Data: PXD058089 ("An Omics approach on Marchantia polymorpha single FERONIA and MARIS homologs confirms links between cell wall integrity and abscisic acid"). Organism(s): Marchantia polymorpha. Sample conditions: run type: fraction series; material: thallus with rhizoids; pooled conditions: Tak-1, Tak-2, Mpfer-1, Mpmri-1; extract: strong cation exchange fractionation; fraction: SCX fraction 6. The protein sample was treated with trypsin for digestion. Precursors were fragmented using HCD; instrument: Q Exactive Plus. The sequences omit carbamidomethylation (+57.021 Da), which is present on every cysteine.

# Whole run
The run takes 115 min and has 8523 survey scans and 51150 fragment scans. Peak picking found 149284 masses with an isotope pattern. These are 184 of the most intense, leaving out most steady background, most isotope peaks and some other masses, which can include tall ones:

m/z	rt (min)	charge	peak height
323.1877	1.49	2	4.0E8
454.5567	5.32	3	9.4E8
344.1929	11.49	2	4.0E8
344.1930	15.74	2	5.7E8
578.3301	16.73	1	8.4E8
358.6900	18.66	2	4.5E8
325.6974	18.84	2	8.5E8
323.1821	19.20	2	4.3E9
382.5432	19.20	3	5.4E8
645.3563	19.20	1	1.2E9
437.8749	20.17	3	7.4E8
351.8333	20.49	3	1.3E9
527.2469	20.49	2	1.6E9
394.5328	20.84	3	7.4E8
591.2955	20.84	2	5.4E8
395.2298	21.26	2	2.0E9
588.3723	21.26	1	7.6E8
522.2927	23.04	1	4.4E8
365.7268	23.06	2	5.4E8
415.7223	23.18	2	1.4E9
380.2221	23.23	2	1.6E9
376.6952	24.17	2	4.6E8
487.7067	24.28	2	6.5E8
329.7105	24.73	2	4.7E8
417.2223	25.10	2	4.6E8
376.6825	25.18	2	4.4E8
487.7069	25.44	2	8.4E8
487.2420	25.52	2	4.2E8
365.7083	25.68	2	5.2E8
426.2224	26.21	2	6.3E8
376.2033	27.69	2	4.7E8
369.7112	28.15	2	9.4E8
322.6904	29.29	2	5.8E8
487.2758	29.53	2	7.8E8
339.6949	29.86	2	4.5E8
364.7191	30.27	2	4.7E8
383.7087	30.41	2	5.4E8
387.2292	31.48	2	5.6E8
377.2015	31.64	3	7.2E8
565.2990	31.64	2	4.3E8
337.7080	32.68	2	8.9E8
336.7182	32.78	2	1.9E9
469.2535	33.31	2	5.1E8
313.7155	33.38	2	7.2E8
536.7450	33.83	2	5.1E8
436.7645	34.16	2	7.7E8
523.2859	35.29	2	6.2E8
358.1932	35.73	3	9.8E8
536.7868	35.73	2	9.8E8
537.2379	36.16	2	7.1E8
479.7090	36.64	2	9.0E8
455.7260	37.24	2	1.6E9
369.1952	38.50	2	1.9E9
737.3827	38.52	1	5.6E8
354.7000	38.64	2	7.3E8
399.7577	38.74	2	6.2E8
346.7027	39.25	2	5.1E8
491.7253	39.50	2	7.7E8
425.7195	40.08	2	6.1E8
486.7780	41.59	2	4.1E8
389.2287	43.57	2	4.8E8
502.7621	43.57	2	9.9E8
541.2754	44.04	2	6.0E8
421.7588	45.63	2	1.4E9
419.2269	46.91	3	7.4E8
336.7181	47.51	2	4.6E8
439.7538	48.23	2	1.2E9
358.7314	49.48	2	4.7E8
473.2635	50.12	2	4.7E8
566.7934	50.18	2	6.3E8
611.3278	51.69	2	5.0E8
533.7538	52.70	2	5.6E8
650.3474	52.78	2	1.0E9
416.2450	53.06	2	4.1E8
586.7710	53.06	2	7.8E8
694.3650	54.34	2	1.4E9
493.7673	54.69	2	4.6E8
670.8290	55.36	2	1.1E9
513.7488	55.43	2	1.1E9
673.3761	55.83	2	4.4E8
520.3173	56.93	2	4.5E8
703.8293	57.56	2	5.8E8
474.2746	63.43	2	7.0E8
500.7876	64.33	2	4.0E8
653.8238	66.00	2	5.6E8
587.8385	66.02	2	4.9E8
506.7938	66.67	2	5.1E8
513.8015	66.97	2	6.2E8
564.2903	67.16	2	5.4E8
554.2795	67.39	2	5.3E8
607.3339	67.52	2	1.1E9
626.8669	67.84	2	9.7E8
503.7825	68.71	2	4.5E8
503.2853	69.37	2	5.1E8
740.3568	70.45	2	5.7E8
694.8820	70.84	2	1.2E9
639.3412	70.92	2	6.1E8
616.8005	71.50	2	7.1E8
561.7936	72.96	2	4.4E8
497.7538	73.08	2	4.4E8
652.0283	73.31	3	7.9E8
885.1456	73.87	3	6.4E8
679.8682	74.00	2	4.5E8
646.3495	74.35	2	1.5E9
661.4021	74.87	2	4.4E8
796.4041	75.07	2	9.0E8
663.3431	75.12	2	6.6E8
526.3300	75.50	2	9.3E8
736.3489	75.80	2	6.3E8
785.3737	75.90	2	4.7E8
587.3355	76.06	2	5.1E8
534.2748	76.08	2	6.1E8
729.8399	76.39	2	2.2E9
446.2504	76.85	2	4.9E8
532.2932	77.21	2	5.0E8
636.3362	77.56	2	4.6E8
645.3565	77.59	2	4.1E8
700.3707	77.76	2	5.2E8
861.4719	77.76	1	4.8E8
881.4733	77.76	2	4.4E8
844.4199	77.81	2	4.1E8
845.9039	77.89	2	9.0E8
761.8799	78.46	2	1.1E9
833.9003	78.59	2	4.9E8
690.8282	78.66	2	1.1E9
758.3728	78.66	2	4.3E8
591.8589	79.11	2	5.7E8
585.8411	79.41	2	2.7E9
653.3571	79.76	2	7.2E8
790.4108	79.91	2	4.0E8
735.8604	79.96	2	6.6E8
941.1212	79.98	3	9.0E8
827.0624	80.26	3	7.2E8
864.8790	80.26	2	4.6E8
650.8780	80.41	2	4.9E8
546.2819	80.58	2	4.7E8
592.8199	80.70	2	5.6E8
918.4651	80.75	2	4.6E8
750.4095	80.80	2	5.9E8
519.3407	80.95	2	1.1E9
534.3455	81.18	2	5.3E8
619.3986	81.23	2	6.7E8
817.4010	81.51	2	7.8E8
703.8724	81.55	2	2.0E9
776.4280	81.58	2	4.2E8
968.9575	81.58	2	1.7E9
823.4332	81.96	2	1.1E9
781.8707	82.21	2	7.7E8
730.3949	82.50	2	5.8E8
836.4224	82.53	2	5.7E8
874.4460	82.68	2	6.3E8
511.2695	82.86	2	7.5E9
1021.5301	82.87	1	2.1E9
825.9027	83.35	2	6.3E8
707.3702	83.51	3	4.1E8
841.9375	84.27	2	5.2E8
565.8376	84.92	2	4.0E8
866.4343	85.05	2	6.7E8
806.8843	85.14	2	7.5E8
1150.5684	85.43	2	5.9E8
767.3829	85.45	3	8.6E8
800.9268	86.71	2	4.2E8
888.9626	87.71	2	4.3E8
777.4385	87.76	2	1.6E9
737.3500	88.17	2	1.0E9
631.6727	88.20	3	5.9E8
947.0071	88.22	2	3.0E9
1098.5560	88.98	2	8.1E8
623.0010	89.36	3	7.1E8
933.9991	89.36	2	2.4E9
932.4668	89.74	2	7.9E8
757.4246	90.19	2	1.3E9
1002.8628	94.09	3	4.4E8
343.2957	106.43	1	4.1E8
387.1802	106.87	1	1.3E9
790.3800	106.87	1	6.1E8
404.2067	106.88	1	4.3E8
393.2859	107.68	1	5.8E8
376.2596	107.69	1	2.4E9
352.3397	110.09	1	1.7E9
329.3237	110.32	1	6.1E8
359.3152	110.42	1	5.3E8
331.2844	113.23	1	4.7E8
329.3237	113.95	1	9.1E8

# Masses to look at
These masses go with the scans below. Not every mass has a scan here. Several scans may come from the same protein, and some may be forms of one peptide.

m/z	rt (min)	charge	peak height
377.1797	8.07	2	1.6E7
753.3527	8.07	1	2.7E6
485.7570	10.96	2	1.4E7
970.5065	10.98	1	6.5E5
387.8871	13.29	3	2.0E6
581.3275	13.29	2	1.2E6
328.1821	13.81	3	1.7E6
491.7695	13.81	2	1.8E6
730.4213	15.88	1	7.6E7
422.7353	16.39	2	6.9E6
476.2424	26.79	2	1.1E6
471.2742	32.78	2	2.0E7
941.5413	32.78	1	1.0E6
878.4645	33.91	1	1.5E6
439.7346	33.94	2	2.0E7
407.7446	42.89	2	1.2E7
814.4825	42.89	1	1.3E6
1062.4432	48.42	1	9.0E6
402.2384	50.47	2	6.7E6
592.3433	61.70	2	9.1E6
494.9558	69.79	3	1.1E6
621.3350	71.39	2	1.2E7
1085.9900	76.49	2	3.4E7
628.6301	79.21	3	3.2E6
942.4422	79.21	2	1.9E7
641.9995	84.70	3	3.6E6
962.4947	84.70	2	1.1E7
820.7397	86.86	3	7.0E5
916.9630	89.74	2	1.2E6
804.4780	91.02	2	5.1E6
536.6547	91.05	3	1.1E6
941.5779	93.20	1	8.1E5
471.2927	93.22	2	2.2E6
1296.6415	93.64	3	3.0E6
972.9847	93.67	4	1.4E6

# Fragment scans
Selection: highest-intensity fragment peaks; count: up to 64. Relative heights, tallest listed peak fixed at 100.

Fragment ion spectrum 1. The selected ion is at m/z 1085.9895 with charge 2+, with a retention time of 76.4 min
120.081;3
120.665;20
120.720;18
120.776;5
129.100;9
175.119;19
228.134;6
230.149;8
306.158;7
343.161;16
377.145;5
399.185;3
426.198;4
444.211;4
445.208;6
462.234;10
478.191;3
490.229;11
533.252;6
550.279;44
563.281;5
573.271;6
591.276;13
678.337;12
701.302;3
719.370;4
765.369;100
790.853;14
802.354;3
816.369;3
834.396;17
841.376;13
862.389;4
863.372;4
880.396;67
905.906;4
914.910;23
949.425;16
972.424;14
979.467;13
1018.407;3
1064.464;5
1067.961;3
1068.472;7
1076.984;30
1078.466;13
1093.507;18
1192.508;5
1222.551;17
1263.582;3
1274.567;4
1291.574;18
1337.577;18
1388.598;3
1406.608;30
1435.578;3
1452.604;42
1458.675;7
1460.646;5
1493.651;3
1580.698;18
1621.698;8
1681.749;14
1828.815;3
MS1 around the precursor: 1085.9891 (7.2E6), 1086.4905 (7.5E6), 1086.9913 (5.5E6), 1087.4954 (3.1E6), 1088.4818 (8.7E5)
Ion assignments: none
Top candidate: no confident match

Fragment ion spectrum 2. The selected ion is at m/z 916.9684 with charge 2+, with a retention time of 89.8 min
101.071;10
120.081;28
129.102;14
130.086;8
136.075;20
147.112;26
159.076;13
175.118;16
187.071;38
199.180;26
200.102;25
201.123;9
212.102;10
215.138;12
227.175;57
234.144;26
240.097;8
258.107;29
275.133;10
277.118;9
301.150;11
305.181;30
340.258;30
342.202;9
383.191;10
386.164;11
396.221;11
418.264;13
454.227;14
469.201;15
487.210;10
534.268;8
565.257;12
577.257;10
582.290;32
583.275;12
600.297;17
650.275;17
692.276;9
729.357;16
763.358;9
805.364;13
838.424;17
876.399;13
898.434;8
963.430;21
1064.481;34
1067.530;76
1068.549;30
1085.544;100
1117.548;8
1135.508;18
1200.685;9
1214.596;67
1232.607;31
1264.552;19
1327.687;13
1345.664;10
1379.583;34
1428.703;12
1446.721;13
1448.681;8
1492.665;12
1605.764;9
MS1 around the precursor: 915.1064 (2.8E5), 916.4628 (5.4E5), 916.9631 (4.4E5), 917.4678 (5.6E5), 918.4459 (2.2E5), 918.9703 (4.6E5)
Ion assignments:
175.118 → y1
577.257 → y5
692.276 → y6
805.364 → y7
876.399 → y8
963.430 → y9
1064.481 → y10
1135.508 → y11
1264.552 → y12
1379.583 → y13
1492.665 → y14
1605.764 → y15
227.175 → b2
340.258 → b3
199.180 → a2
342.202 → int. LLD
Top candidate: ILLLDEATSALDADSER with an M+1 precursor
How sure: 0.99
Other possibilities: none found

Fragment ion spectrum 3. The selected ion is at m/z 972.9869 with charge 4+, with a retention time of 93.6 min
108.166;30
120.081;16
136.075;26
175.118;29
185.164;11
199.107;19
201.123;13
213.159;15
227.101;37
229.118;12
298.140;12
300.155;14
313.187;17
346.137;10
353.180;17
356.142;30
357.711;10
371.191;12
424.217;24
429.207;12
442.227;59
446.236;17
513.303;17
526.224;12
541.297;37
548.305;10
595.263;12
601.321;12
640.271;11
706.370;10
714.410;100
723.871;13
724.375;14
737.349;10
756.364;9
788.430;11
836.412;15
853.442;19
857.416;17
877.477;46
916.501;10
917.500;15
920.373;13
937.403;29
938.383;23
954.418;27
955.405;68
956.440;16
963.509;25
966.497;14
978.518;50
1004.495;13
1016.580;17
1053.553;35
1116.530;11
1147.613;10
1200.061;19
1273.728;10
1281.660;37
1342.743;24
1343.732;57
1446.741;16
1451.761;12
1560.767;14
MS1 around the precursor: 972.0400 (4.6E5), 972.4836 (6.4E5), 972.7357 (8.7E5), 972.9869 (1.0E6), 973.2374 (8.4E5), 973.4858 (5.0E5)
Ion assignments:
175.118 → y1
714.410 → y6
357.711 → y6²⁺
877.477 → y7
978.518 → y8
1446.741 → y12
723.871 → y12²⁺
1560.767 → y28²⁺
229.118 → b2
300.155 → b3
371.191 → b4
442.227 → b5
541.297 → b6
353.180 → b4-H2O
424.217 → b5-H2O
201.123 → a2
513.303 → a6
298.140 → int. PEA
313.187 → int. VAAA
356.142 → int. EPE
136.075 → Y immonium
724.375 → y12²⁺ iso1
Top candidate: EVAAAVPEPEAAAAVIAEEEKDSYPEELTYPTELVR with an M+2 precursor
How sure: 0.90
Other possibilities: none found

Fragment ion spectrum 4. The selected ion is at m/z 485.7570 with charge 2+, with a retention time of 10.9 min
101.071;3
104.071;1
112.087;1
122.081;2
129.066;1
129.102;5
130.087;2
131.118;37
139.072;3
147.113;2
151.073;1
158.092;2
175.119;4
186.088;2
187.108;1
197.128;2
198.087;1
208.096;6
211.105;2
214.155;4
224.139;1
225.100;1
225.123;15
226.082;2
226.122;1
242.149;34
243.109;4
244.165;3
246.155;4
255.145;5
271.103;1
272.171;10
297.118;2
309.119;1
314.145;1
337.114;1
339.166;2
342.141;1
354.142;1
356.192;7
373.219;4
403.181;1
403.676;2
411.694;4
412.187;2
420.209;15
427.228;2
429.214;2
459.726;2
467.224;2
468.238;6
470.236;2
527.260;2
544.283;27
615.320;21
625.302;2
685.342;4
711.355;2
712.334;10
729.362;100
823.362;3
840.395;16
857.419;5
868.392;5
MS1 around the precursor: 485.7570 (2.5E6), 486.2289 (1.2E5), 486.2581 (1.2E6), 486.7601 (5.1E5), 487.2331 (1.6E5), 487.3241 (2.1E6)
Ion assignments:
175.119 → y1
272.171 → y2
373.219 → y3
544.283 → y5
615.320 → y6
729.362 → y7
857.419 → y8
429.214 → y8²⁺
242.149 → b2
356.192 → b3
427.228 → b4
158.092 → y1-NH3
255.145 → y2-NH3
470.236 → y4-NH3
527.260 → y5-NH3
711.355 → y7-H2O
712.334 → y7-NH3
840.395 → y8-NH3
420.209 → y8-H2O²⁺
224.139 → b2-H2O
225.123 → b2-NH3
339.166 → b3-NH3
467.224 → b5-NH3
214.155 → a2
129.066 → int. AG
186.088 → int. NA
243.109 → int. QN
314.145 → int. QNA
101.071 → Q immonium
112.087 → R-NH3 immonium
Top candidate: LQNAGNTPR
How sure: 0.99
Other possibilities: none found

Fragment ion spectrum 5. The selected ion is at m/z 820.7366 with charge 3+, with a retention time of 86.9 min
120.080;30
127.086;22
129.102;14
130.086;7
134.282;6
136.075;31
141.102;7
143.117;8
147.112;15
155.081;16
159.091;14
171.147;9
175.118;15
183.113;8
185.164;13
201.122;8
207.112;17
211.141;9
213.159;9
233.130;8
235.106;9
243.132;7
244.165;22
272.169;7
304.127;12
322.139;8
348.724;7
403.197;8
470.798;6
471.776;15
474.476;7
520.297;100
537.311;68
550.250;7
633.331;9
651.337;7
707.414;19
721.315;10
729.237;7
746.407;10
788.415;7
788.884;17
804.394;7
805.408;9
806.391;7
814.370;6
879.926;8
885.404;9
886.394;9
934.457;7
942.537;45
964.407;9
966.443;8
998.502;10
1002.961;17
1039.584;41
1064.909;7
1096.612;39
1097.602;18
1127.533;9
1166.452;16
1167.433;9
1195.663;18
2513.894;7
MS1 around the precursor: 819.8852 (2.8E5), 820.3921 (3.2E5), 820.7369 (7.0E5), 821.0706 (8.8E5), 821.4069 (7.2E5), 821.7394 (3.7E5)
Ion assignments:
147.112 → y1
244.165 → y2
633.331 → y5
746.407 → y6
942.537 → y8
471.776 → y8²⁺
1039.584 → y9
520.297 → y9²⁺
1096.612 → y10
1195.663 → y11
235.106 → b2
322.139 → b3
550.250 → b5
1166.452 → b10
129.102 → y1-H2O
130.086 → y1-NH3
304.127 → b3-H2O
403.197 → b4-H2O
207.112 → a2
127.086 → int. GP-CO
155.081 → int. GP
185.164 → int. VL-CO
213.159 → int. VL
120.080 → F immonium
Top candidate: SFSVEEENEDVVGPPVLNFQPK
How sure: 0.99
Other possibilities: none found

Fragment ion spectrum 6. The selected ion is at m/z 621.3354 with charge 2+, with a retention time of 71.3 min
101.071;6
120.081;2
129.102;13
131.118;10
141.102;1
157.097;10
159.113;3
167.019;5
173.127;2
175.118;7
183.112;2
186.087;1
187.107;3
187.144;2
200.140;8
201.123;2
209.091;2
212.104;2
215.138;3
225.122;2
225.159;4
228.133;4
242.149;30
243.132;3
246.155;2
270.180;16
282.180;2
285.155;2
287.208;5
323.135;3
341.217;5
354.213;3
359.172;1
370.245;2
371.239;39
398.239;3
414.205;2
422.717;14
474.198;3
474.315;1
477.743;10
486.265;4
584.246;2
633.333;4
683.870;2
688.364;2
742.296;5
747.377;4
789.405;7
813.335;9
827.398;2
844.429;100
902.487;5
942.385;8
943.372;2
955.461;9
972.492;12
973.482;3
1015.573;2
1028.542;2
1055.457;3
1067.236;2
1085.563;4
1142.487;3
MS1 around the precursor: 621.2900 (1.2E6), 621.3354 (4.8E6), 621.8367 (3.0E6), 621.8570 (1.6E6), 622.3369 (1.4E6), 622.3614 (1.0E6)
Ion assignments:
175.118 → y1
371.239 → y3
486.265 → y4
633.333 → y5
747.377 → y6
844.429 → y7
422.717 → y7²⁺
972.492 → y8
1085.563 → y9
157.097 → b2
270.180 → b3
398.239 → b4
354.213 → y3-NH3
827.398 → y7-NH3
414.205 → y7-NH3²⁺
955.461 → y8-NH3
477.743 → y8-H2O²⁺
129.102 → a2
370.245 → a4
212.104 → int. PN
242.149 → int. IQ
359.172 → int. PNF
474.198 → int. PNFD
101.071 → Q immonium
120.081 → F immonium
Top candidate: GVIQPNFDPVR
How sure: 0.99
Other possibilities: none found
Apparently also in the isolation window: NLLLTAGGDQLK (2+), giving b2 228.133, b3 341.217, y7 688.364, y8 789.405, y9 902.487, y10 1015.573

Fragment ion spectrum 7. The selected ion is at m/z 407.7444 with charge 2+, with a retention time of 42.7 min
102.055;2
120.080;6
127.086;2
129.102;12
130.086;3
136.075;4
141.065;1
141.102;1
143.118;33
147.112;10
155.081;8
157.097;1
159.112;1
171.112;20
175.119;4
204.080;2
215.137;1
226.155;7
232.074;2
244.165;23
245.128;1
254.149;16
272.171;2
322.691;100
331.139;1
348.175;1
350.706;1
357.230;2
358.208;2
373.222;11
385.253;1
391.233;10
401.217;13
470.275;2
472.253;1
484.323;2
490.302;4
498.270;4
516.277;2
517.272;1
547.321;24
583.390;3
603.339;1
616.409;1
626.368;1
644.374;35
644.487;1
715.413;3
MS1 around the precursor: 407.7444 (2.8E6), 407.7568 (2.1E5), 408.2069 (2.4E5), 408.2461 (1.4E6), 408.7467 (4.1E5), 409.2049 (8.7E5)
Ion assignments:
147.112 → y1
244.165 → y2
391.233 → y3
490.302 → y4
547.321 → y5
644.374 → y6
322.691 → y6²⁺
715.413 → y7
358.208 → y7²⁺
171.112 → b2
129.102 → y1-H2O
130.086 → y1-NH3
226.155 → y2-H2O
373.222 → y3-H2O
143.118 → a2
127.086 → int. PG-CO
155.081 → int. PG
157.097 → int. GV
245.128 → int. FP
254.149 → int. PGV
401.217 → int. PGVF
498.270 → int. PGVFP
120.080 → F immonium
Top candidate: VAPGVFPK
How sure: 0.99
Other possibilities: none found

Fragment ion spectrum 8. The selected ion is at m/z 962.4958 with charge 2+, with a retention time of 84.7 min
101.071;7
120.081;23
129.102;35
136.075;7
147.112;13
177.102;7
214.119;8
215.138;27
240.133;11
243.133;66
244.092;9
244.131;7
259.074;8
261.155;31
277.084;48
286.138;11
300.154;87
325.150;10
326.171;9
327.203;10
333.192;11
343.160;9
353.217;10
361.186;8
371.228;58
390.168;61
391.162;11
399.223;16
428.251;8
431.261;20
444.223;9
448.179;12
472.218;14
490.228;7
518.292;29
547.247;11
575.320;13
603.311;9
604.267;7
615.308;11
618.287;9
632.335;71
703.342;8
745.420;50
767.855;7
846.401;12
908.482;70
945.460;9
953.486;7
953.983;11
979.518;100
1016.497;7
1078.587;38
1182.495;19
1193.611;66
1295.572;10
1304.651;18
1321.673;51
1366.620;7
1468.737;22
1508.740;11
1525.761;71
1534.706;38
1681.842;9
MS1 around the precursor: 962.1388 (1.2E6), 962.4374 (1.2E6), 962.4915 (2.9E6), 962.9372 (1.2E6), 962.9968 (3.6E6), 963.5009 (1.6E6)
Ion assignments:
147.112 → y1
261.155 → y2
431.261 → y4
518.292 → y5
632.335 → y6
745.420 → y7
908.482 → y8
979.518 → y9
1078.587 → y10
1193.611 → y11
1321.673 → y12
1468.737 → y13
1525.761 → y14
1681.842 → y16
243.133 → b2
300.154 → b3
399.223 → b4
603.311 → b6
846.401 → b8
945.460 → b9
1016.497 → b10
129.102 → y1-H2O
244.131 → y2-NH3
615.308 → y6-NH3
1304.651 → y12-NH3
1508.740 → y14-NH3
215.138 → a2
371.228 → a4
575.320 → a6
953.486 → precursor-H2O²⁺
953.983 → precursor-NH3²⁺
214.119 → int. GVG
244.092 → int. QD
286.138 → int. EGV
343.160 → int. QDV
361.186 → int. GVGF
391.162 → int. FQD
448.179 → int. GFQD
490.228 → int. FQDV
101.071 → Q immonium
120.081 → F immonium
136.075 → Y immonium
Top candidate: LEGVGFQDVAYINSGLNK
How sure: 0.99
Other possibilities: none found

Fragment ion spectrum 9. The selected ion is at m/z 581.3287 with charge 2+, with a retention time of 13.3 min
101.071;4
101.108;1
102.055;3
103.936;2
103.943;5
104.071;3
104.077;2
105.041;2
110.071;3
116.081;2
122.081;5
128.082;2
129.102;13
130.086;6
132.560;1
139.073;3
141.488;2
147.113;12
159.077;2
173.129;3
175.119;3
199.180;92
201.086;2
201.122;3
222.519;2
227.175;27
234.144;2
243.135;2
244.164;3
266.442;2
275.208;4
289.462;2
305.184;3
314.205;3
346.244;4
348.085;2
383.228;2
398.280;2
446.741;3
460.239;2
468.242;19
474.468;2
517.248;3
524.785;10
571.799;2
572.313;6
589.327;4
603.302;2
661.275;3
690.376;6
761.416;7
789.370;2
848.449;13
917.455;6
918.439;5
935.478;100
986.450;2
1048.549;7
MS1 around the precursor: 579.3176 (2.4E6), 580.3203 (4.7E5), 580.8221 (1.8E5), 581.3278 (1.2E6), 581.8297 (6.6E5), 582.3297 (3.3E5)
Ion assignments:
147.113 → y1
275.208 → y2
346.244 → y3
589.327 → y5
690.376 → y6
761.416 → y7
848.449 → y8
935.478 → y9
468.242 → y9²⁺
524.785 → y10²⁺
227.175 → b2
314.205 → b3
129.102 → y1-H2O
130.086 → y1-NH3
383.228 → b4-H2O
199.180 → a2
159.077 → int. SA
173.129 → int. IS-CO
201.086 → int. EA
201.122 → int. IS
101.108 → K immonium
102.055 → E immonium
Top candidate: IISSATNEAKK
How sure: 0.99
Other possibilities: none found

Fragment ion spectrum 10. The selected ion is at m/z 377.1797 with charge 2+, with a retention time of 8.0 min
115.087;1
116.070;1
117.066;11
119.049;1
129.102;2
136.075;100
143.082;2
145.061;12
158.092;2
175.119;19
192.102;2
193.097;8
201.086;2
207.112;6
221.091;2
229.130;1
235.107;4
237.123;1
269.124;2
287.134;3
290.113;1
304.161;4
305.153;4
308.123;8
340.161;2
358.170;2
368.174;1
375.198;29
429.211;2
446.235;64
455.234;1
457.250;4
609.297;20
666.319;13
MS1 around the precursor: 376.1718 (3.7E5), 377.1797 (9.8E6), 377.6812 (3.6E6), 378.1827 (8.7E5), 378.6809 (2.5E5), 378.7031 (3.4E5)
Ion assignments:
175.119 → y1
304.161 → y2
375.198 → y3
446.235 → y4
609.297 → y5
305.153 → y5²⁺
666.319 → y6
145.061 → b2
308.123 → b3
158.092 → y1-NH3
287.134 → y2-NH3
358.170 → y3-NH3
429.211 → y4-NH3
290.113 → b3-H2O
117.066 → a2
368.174 → precursor-H2O²⁺
115.087 → int. AA-CO
143.082 → int. AA
193.097 → int. GY-CO
201.086 → int. AE
207.112 → int. YA-CO
221.091 → int. GY
235.107 → int. YA
136.075 → Y immonium
Top candidate: SGYAAER
How sure: 0.99
Other possibilities: none found

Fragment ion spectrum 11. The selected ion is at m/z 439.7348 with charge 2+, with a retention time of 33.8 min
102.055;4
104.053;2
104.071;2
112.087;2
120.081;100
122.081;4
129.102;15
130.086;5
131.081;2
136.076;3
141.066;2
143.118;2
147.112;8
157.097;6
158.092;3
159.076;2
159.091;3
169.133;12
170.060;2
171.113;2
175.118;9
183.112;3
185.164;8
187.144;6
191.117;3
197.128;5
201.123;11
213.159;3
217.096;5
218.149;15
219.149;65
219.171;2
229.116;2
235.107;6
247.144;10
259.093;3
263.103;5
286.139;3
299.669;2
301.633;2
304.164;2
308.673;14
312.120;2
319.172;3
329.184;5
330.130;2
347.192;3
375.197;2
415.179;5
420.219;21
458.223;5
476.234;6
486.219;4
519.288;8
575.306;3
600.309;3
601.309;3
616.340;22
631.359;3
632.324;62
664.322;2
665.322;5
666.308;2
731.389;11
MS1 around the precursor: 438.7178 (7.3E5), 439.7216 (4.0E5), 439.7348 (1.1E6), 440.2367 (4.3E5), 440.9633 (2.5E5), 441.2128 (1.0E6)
Ion assignments:
147.112 → y1
218.149 → y2
347.192 → y3
476.234 → y4
575.306 → y5
632.324 → y6
731.389 → y7
247.144 → b2
304.164 → b3
129.102 → y1-H2O
130.086 → y1-NH3
201.123 → y2-NH3
329.184 → y3-H2O
458.223 → y4-H2O
219.149 → a2
157.097 → int. VG
229.116 → int. VE
259.093 → int. EE
286.139 → int. GVE
312.120 → int. EEA-H2O
330.130 → int. EEA
415.179 → int. GVEE
102.055 → E immonium
120.081 → F immonium
Top candidate: FVGVEEAK
How sure: 0.99
Other possibilities: none found

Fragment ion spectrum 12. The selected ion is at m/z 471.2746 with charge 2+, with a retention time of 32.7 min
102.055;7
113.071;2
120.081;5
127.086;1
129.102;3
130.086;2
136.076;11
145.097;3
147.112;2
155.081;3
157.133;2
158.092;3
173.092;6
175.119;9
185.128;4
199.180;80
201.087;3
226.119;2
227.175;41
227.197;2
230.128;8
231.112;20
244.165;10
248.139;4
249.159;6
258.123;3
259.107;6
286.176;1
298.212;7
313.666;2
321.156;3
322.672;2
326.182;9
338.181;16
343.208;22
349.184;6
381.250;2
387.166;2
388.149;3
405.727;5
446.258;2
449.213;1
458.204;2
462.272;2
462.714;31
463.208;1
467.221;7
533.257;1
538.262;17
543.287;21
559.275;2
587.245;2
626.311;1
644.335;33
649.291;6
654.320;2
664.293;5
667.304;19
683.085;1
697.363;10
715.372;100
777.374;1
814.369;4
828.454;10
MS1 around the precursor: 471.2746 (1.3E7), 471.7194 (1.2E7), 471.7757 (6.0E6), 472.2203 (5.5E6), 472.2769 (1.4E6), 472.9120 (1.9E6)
Ion assignments:
175.119 → y1
343.208 → y3
543.287 → y5
644.335 → y6
322.672 → y6²⁺
715.372 → y7
828.454 → y8
227.175 → b2
298.212 → b3
158.092 → y1-NH3
326.182 → y3-NH3
313.666 → y6-H2O²⁺
697.363 → y7-H2O
349.184 → y7-H2O²⁺
405.727 → y8-H2O²⁺
381.250 → b4-H2O
199.180 → a2
462.272 → precursor-H2O²⁺
145.097 → int. AT-CO
155.081 → int. AT-H2O
157.133 → int. LA-CO
173.092 → int. AT
185.128 → int. LA
201.087 → int. AE
286.176 → int. LAT
102.055 → E immonium
Top candidate: LLATAEPAR
How sure: 0.99
Other possibilities: none found

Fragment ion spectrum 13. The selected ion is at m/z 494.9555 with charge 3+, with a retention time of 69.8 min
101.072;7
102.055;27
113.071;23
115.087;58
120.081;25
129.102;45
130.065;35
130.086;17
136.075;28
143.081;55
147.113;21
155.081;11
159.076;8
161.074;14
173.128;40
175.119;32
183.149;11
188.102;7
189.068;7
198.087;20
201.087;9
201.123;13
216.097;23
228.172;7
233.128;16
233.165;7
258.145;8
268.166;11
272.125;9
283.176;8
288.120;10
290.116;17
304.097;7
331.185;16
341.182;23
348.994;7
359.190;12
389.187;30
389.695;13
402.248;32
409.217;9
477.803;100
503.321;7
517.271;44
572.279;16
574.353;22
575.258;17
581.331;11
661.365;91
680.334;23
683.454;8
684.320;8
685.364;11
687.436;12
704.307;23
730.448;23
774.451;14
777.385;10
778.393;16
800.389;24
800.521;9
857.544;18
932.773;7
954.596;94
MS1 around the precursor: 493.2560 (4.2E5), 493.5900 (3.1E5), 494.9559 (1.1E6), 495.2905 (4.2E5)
Ion assignments:
147.113 → y1
503.321 → y4
574.353 → y5
687.436 → y6
800.521 → y7
857.544 → y8
954.596 → y9
477.803 → y9²⁺
143.081 → b2
272.125 → b3
129.102 → y1-H2O
130.086 → y1-NH3
115.087 → a2
258.145 → int. TGV
268.166 → int. PGL
288.120 → int. ETG
581.331 → int. PGLIAE
102.055 → E immonium
Top candidate: AAETGVPGLIAEVKK
How sure: 0.99
Other possibilities: none found

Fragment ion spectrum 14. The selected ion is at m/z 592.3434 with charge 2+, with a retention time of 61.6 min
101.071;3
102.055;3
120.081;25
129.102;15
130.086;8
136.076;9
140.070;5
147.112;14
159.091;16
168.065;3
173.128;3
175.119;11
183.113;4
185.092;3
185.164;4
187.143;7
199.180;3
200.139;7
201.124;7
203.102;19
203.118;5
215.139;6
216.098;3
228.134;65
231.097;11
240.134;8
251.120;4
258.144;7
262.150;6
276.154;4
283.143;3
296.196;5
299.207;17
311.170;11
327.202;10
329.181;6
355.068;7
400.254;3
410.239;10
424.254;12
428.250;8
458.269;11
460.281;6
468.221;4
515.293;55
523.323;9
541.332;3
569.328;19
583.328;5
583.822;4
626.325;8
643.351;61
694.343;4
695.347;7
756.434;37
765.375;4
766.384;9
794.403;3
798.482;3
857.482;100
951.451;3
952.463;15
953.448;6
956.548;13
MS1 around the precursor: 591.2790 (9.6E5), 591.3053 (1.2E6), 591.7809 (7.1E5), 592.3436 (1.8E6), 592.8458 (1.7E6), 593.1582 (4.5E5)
Ion assignments:
175.119 → y1
262.150 → y2
458.269 → y4
515.293 → y5
643.351 → y6
756.434 → y7
857.482 → y8
956.548 → y9
228.134 → b3
327.202 → b4
428.250 → b5
541.332 → b6
626.325 → y6-NH3
410.239 → b5-H2O
523.323 → b6-H2O
200.139 → a3
299.207 → a4
400.254 → a5
173.128 → int. VT-CO
183.113 → int. VT-H2O
187.143 → int. TI-CO
201.124 → int. VT
215.139 → int. TI
101.071 → Q immonium
Top candidate: GGLVTIQGPVSR
How sure: 0.99
Other possibilities: none found

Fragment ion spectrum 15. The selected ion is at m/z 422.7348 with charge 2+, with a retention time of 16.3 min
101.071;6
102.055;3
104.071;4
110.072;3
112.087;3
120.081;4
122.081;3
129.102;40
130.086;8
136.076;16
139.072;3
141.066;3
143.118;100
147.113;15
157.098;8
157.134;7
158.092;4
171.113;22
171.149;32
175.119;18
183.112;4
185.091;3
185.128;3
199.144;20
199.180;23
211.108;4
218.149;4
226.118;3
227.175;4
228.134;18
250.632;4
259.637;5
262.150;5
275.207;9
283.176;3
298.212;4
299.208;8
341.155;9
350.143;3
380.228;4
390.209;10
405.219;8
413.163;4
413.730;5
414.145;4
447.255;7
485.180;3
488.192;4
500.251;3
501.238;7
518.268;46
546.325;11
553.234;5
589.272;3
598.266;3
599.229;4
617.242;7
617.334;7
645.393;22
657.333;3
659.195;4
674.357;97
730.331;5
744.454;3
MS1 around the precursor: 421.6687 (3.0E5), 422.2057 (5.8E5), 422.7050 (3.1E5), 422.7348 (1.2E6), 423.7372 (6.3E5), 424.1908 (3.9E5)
Ion assignments:
175.119 → y1
262.150 → y2
390.209 → y3
518.268 → y4
259.637 → y4²⁺
617.334 → y5
674.357 → y6
171.113 → b2
228.134 → b3
158.092 → y1-NH3
500.251 → y4-H2O
501.238 → y4-NH3
250.632 → y4-H2O²⁺
657.333 → y6-NH3
143.118 → a2
413.730 → precursor-H2O²⁺
129.102 → int. GV-CO
157.098 → int. GV
101.071 → Q immonium
112.087 → R-NH3 immonium
Top candidate: GIGVQQSR
How sure: 0.99
Other possibilities: none found

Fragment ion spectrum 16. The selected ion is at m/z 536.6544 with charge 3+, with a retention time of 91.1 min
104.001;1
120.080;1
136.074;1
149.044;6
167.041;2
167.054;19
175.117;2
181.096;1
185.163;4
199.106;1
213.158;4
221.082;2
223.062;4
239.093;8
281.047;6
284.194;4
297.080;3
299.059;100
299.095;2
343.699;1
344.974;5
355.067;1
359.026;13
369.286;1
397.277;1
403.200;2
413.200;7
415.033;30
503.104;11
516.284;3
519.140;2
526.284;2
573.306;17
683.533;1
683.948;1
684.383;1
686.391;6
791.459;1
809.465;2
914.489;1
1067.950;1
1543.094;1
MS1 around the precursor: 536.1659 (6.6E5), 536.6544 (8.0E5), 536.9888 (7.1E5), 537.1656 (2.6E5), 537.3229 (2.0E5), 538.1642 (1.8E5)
Ion assignments:
175.117 → y1
403.200 → y3
516.284 → y4
573.306 → y5
686.391 → y6
343.699 → y6²⁺
914.489 → y8
213.158 → b2
284.194 → b3
397.277 → b4
809.465 → b8
791.459 → b8-H2O
185.163 → a2
Top candidate: VLALPTVDLIGINNR
How sure: 0.99
Other possibilities: none found

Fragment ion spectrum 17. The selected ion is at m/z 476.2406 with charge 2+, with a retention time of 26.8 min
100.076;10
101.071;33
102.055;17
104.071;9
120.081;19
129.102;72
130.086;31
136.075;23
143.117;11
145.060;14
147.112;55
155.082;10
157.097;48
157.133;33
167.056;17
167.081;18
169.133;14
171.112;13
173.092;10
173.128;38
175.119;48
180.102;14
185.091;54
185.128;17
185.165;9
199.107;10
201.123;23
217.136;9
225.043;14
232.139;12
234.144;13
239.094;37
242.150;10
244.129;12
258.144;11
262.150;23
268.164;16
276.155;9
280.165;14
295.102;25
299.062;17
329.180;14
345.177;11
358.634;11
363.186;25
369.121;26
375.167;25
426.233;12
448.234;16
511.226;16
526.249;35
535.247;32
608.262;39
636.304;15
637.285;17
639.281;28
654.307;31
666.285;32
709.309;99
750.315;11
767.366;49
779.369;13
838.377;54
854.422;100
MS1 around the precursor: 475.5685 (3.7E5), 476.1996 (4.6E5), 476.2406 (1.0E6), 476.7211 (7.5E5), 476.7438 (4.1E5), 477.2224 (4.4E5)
Ion assignments:
147.112 → y1
276.155 → y2
363.186 → y3
526.249 → y4
654.307 → y5
854.422 → y7
185.091 → b2
426.233 → b4
129.102 → y1-H2O
130.086 → y1-NH3
258.144 → y2-H2O
345.177 → y3-H2O
637.285 → y5-NH3
167.081 → b2-H2O
280.165 → b3-H2O
157.097 → a2
329.180 → int. SIQ
101.071 → Q immonium
102.055 → E immonium
136.075 → Y immonium
Top candidate: PSIQYSEK
How sure: 0.99
Other possibilities: none found

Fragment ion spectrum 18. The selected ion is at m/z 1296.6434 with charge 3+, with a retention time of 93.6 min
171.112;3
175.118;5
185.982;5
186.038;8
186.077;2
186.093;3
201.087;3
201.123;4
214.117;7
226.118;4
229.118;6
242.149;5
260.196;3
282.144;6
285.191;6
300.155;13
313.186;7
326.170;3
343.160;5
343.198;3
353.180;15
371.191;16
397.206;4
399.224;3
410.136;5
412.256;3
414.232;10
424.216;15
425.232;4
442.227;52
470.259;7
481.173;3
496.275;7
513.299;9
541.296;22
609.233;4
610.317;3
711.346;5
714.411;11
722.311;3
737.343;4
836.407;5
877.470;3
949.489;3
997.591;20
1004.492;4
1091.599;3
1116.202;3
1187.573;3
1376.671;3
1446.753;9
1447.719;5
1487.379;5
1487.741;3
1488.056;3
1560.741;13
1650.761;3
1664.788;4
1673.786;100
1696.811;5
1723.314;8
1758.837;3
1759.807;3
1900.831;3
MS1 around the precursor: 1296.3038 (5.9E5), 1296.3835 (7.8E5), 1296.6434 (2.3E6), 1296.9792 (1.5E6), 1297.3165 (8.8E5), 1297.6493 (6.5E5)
Ion assignments:
175.118 → y1
714.411 → y6
877.470 → y7
1091.599 → y9
1446.753 → y12
1696.811 → y14
1376.671 → y24²⁺
1447.719 → y26²⁺
1560.741 → y28²⁺
1673.786 → y30²⁺
1723.314 → y31²⁺
1758.837 → y32²⁺
229.118 → b2
300.155 → b3
371.191 → b4
442.227 → b5
541.296 → b6
1664.788 → y30-H2O²⁺
282.144 → b3-H2O
353.180 → b4-H2O
424.216 → b5-H2O
201.123 → a2
343.198 → a4
414.232 → a5
513.299 → a6
171.112 → int. VA
201.087 → int. EA
214.117 → int. AAA
242.149 → int. VAA
313.186 → int. VAAA
326.170 → int. VPE
343.160 → int. EAAA
397.206 → int. AVPE
Top candidate: EVAAAVPEPEAAAAVIAEEEKDSYPEELTYPTELVR with an M+1 precursor
How sure: 0.90
Other possibilities: none found

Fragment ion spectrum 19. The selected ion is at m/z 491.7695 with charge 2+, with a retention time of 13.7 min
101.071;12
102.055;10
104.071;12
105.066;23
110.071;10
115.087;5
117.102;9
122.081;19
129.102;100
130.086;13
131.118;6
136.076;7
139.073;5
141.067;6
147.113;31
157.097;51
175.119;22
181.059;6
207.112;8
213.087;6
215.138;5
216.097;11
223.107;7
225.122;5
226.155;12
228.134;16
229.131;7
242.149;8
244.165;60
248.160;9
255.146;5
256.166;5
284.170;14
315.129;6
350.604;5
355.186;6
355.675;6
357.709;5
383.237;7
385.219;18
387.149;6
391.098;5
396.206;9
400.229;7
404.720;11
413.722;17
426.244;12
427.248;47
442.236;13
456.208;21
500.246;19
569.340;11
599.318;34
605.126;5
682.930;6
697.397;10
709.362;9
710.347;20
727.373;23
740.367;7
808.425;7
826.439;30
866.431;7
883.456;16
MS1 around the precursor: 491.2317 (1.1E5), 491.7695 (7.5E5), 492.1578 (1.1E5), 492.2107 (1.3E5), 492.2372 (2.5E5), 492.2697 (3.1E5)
Ion assignments:
147.113 → y1
248.160 → y2
385.219 → y3
500.246 → y4
599.318 → y5
727.373 → y6
826.439 → y7
413.722 → y7²⁺
157.097 → b2
256.166 → b3
130.086 → y1-NH3
709.362 → y6-H2O
710.347 → y6-NH3
355.186 → y6-H2O²⁺
355.675 → y6-NH3²⁺
808.425 → y7-H2O
404.720 → y7-H2O²⁺
129.102 → a2
228.134 → int. VQ
101.071 → Q immonium
110.071 → H immonium
Top candidate: GVVQVDHTK
How sure: 0.99
Other possibilities: none found

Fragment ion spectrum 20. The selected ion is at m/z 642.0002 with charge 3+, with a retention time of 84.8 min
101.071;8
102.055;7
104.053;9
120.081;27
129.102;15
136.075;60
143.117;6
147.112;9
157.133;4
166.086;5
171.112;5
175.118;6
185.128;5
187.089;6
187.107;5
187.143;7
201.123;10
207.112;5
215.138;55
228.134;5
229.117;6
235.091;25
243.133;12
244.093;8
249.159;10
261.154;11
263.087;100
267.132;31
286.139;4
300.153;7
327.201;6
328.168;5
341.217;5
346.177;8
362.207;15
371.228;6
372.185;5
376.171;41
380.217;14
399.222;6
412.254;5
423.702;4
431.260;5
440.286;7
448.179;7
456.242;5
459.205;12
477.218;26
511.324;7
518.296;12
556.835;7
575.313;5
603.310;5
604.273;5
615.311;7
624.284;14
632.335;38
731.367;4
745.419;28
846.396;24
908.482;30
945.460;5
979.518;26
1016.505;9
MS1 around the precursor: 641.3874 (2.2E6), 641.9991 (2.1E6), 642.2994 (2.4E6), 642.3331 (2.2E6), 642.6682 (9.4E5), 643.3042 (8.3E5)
The same neutral mass as scan 8, in a different charge state and at about the same time. Recurring here: that scan's y1, y2, y4, y5, y6, y7, y8 and y9.
Ion assignments:
147.112 → y1
261.154 → y2
431.260 → y4
518.296 → y5
632.335 → y6
745.419 → y7
908.482 → y8
979.518 → y9
243.133 → b2
300.153 → b3
399.222 → b4
456.242 → b5
603.310 → b6
731.367 → b7
846.396 → b8
945.460 → b9
1016.505 → b10
129.102 → y1-H2O
615.311 → y6-NH3
215.138 → a2
371.228 → a4
575.313 → a6
143.117 → int. VA-CO
171.112 → int. VA
228.134 → int. IN
244.093 → int. QD
286.139 → int. EGV
372.185 → int. INSG
448.179 → int. GFQD
101.071 → Q immonium
102.055 → E immonium
120.081 → F immonium
136.075 → Y immonium
Top candidate: LEGVGFQDVAYINSGLNK
How sure: 0.99
Other possibilities: none found

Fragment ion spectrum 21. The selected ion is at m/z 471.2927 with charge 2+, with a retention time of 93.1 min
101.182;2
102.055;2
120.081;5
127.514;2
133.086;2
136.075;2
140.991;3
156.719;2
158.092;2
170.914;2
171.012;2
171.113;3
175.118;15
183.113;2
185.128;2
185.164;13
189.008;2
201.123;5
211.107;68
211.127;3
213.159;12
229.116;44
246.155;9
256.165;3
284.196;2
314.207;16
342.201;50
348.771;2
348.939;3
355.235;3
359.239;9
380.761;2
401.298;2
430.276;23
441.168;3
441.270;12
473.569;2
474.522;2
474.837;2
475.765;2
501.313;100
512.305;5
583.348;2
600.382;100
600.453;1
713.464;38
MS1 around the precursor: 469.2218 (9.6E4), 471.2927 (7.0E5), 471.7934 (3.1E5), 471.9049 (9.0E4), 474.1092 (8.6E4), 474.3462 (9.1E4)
Ion assignments:
175.118 → y1
246.155 → y2
359.239 → y3
430.276 → y4
501.313 → y5
600.382 → y6
713.464 → y7
229.116 → b2
342.201 → b3
441.270 → b4
512.305 → b5
583.348 → b6
158.092 → y1-NH3
211.107 → b2-H2O
102.055 → a1
201.123 → a2
314.207 → a3
171.113 → int. VA
185.128 → int. AL
185.164 → int. VL-CO
213.159 → int. VL
256.165 → int. AAL
284.196 → int. LVA
355.235 → int. LVAA
Top candidate: (+42.01)-SVLVAALAR
How sure: 0.99
Other possibilities: none found

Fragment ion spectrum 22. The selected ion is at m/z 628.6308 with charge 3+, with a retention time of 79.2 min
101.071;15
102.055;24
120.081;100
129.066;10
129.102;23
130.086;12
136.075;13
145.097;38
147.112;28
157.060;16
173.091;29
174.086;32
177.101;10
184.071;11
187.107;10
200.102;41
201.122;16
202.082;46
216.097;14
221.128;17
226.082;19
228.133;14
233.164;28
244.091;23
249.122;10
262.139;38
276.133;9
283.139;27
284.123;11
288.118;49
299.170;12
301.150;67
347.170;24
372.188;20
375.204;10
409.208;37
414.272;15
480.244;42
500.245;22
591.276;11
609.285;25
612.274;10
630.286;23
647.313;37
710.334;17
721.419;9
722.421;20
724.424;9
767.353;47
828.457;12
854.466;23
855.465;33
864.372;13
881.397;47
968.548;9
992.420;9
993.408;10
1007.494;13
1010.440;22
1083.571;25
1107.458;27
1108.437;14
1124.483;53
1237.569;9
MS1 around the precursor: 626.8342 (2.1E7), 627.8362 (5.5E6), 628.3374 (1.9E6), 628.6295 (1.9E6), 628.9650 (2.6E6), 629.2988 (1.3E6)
Ion assignments:
147.112 → y1
262.139 → y2
409.208 → y3
480.244 → y4
609.285 → y5
710.334 → y6
767.353 → y7
881.397 → y8
1010.440 → y9
1124.483 → y10
1237.569 → y11
202.082 → b2
301.150 → b3
372.188 → b4
500.245 → b5
647.313 → b6
129.102 → y1-H2O
130.086 → y1-NH3
591.276 → y5-H2O
864.372 → y8-NH3
993.408 → y9-NH3
1107.458 → y10-NH3
184.071 → b2-H2O
283.139 → b3-H2O
284.123 → b3-NH3
630.286 → b6-NH3
174.086 → a2
187.107 → int. SV
200.102 → int. AQ
216.097 → int. NE-CO
226.082 → int. NE-H2O
228.133 → int. IN
244.091 → int. NE
276.133 → int. QF
288.118 → int. GTE
299.170 → int. VAQ
347.170 → int. AQF
375.204 → int. FIN
101.071 → Q immonium
102.055 → E immonium
120.081 → F immonium
Top candidate: NSVAQFINENGTEAFDK
How sure: 0.99
Other possibilities: none found

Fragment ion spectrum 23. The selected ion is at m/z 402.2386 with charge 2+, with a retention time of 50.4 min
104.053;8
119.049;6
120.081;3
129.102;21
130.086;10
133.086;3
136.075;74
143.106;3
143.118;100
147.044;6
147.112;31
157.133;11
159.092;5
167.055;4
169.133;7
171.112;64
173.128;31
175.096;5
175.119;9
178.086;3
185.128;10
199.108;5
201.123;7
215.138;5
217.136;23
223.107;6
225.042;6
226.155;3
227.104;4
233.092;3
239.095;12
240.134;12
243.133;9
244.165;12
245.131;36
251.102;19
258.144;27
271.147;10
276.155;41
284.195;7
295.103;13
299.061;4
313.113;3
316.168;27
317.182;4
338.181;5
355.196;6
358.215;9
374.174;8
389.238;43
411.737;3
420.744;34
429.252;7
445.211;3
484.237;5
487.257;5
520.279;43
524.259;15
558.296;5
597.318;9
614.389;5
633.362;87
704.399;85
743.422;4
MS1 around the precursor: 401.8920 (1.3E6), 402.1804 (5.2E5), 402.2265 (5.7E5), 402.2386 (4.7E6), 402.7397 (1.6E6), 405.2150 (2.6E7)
Ion assignments:
147.112 → y1
276.155 → y2
389.238 → y3
520.279 → y4
633.362 → y5
317.182 → y5²⁺
704.399 → y6
171.112 → b2
284.195 → b3
129.102 → y1-H2O
130.086 → y1-NH3
258.144 → y2-H2O
143.118 → a2
157.133 → int. AL-CO
185.128 → int. AL
215.138 → int. IE-CO
217.136 → int. LM-CO
243.133 → int. IE
245.131 → int. LM
316.168 → int. ALM
358.215 → int. LMI
374.174 → int. MIE
429.252 → int. ALMI
487.257 → int. LMIE
104.053 → M immonium
Top candidate: VALMIEK
How sure: 0.99
Other possibilities: none found

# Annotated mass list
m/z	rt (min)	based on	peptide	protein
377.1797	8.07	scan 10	SGYAAER	Rhodanese domain-containing protein (A0A176W6B4)
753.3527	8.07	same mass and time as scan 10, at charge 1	SGYAAER	Rhodanese domain-containing protein (A0A176W6B4)
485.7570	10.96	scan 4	LQNAGNTPR	indole-3-glycerol-phosphate synthase (A0AAF6AW30)
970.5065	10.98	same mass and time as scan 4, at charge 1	LQNAGNTPR	indole-3-glycerol-phosphate synthase (A0AAF6AW30)
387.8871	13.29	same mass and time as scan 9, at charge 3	IISSATNEAKK	HVA22-like protein (A0AAF6AQF4)
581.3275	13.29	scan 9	IISSATNEAKK	HVA22-like protein (A0AAF6AQF4)
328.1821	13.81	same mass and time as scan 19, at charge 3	GVVQVDHTK	Rho GDP-dissociation inhibitor 1 (A0A2R6XDU2)
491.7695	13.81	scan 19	GVVQVDHTK	Rho GDP-dissociation inhibitor 1 (A0A2R6XDU2)
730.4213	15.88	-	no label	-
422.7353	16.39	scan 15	GIGVQQSR	Cyclin-dependent kinases regulatory subunit (A0A176VQB5)
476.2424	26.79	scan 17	PSIQYSEK	Cyclin-dependent kinases regulatory subunit (A0A176VQB5)
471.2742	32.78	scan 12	LLATAEPAR	indole-3-glycerol-phosphate synthase (A0AAF6AW30)
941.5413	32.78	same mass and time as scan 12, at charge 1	LLATAEPAR	indole-3-glycerol-phosphate synthase (A0AAF6AW30)
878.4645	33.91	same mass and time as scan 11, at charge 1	FVGVEEAK	Rhodanese domain-containing protein (A0A176W6B4)
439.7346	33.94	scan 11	FVGVEEAK	Rhodanese domain-containing protein (A0A176W6B4)
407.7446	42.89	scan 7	VAPGVFPK	Rhodanese domain-containing protein (A0A176W6B4)
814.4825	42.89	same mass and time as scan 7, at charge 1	VAPGVFPK	Rhodanese domain-containing protein (A0A176W6B4)
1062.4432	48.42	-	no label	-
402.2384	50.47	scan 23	VALMIEK	indole-3-glycerol-phosphate synthase (A0AAF6AW30)
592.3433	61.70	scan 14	GGLVTIQGPVSR	Rhodanese domain-containing protein (A0A176W6B4)
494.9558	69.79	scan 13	AAETGVPGLIAEVKK	indole-3-glycerol-phosphate synthase (A0AAF6AW30)
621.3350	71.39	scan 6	GVIQPNFDPVR	indole-3-glycerol-phosphate synthase (A0AAF6AW30)
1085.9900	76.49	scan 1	no label	-
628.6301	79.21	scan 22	NSVAQFINENGTEAFDK	HVA22-like protein (A0AAF6AQF4)
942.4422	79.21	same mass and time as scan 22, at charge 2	NSVAQFINENGTEAFDK	HVA22-like protein (A0AAF6AQF4)
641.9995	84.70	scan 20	LEGVGFQDVAYINSGLNK	Rhodanese domain-containing protein (A0A176W6B4)
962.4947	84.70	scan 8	LEGVGFQDVAYINSGLNK	Rhodanese domain-containing protein (A0A176W6B4)
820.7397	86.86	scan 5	SFSVEEENEDVVGPPVLNFQPK	indole-3-glycerol-phosphate synthase (A0AAF6AW30)
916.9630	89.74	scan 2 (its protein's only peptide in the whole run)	ILLLDEATSALDADSER with an M+1 precursor	a variant or close relative of Uncharacterized protein (A0A176VJH5) (rests on one peptide)
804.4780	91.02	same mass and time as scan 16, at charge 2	VLALPTVDLIGINNR	indole-3-glycerol-phosphate synthase (A0AAF6AW30)
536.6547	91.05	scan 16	VLALPTVDLIGINNR	indole-3-glycerol-phosphate synthase (A0AAF6AW30)
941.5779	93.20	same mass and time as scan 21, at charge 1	(+42.01)-SVLVAALAR	Rho GDP-dissociation inhibitor 1 (A0A2R6XDU2)
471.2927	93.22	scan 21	(+42.01)-SVLVAALAR	Rho GDP-dissociation inhibitor 1 (A0A2R6XDU2)
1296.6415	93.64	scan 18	EVAAAVPEPEAAAAVIAEEEKDSYPEELTYPTELVR with an M+1 precursor	Rho GDP-dissociation inhibitor 1 (A0A2R6XDU2)
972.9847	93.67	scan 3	EVAAAVPEPEAAAAVIAEEEKDSYPEELTYPTELVR with an M+2 precursor	Rho GDP-dissociation inhibitor 1 (A0A2R6XDU2)

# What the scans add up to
- Scans 3, 18, 19 and 21: 3 peptides of Rho GDP-dissociation inhibitor 1 (MARPO_0021s0134, A0A2R6XDU2). These scans cover residues 2-10, 39-74 and 207-215 of its 286 residues.
- Scans 4, 5, 6, 12, 13, 16 and 23: 7 peptides of indole-3-glycerol-phosphate synthase (Mp_3g00950, A0AAF6AW30). These scans cover residues 64-85, 103-109, 134-142, 171-179, 189-203, 209-219 and 322-336 of its 427 residues.
- Scans 7, 8, 10, 11, 14 and 20: 5 peptides of Rhodanese domain-containing protein (AXG93_2175s1820, A0A176W6B4). These scans cover residues 108-115, 209-241 and 253-264 of its 291 residues.
- Scans 9 and 22: 2 peptides of HVA22-like protein (Mp_1g15330, A0AAF6AQF4). These scans cover residues 130-157 of its 170 residues.
- Scans 15 and 17: 2 peptides of Cyclin-dependent kinases regulatory subunit (AXG93_2930s1030, A0A176VQB5). These scans cover residues 2-9 and 43-50 of its 93 residues.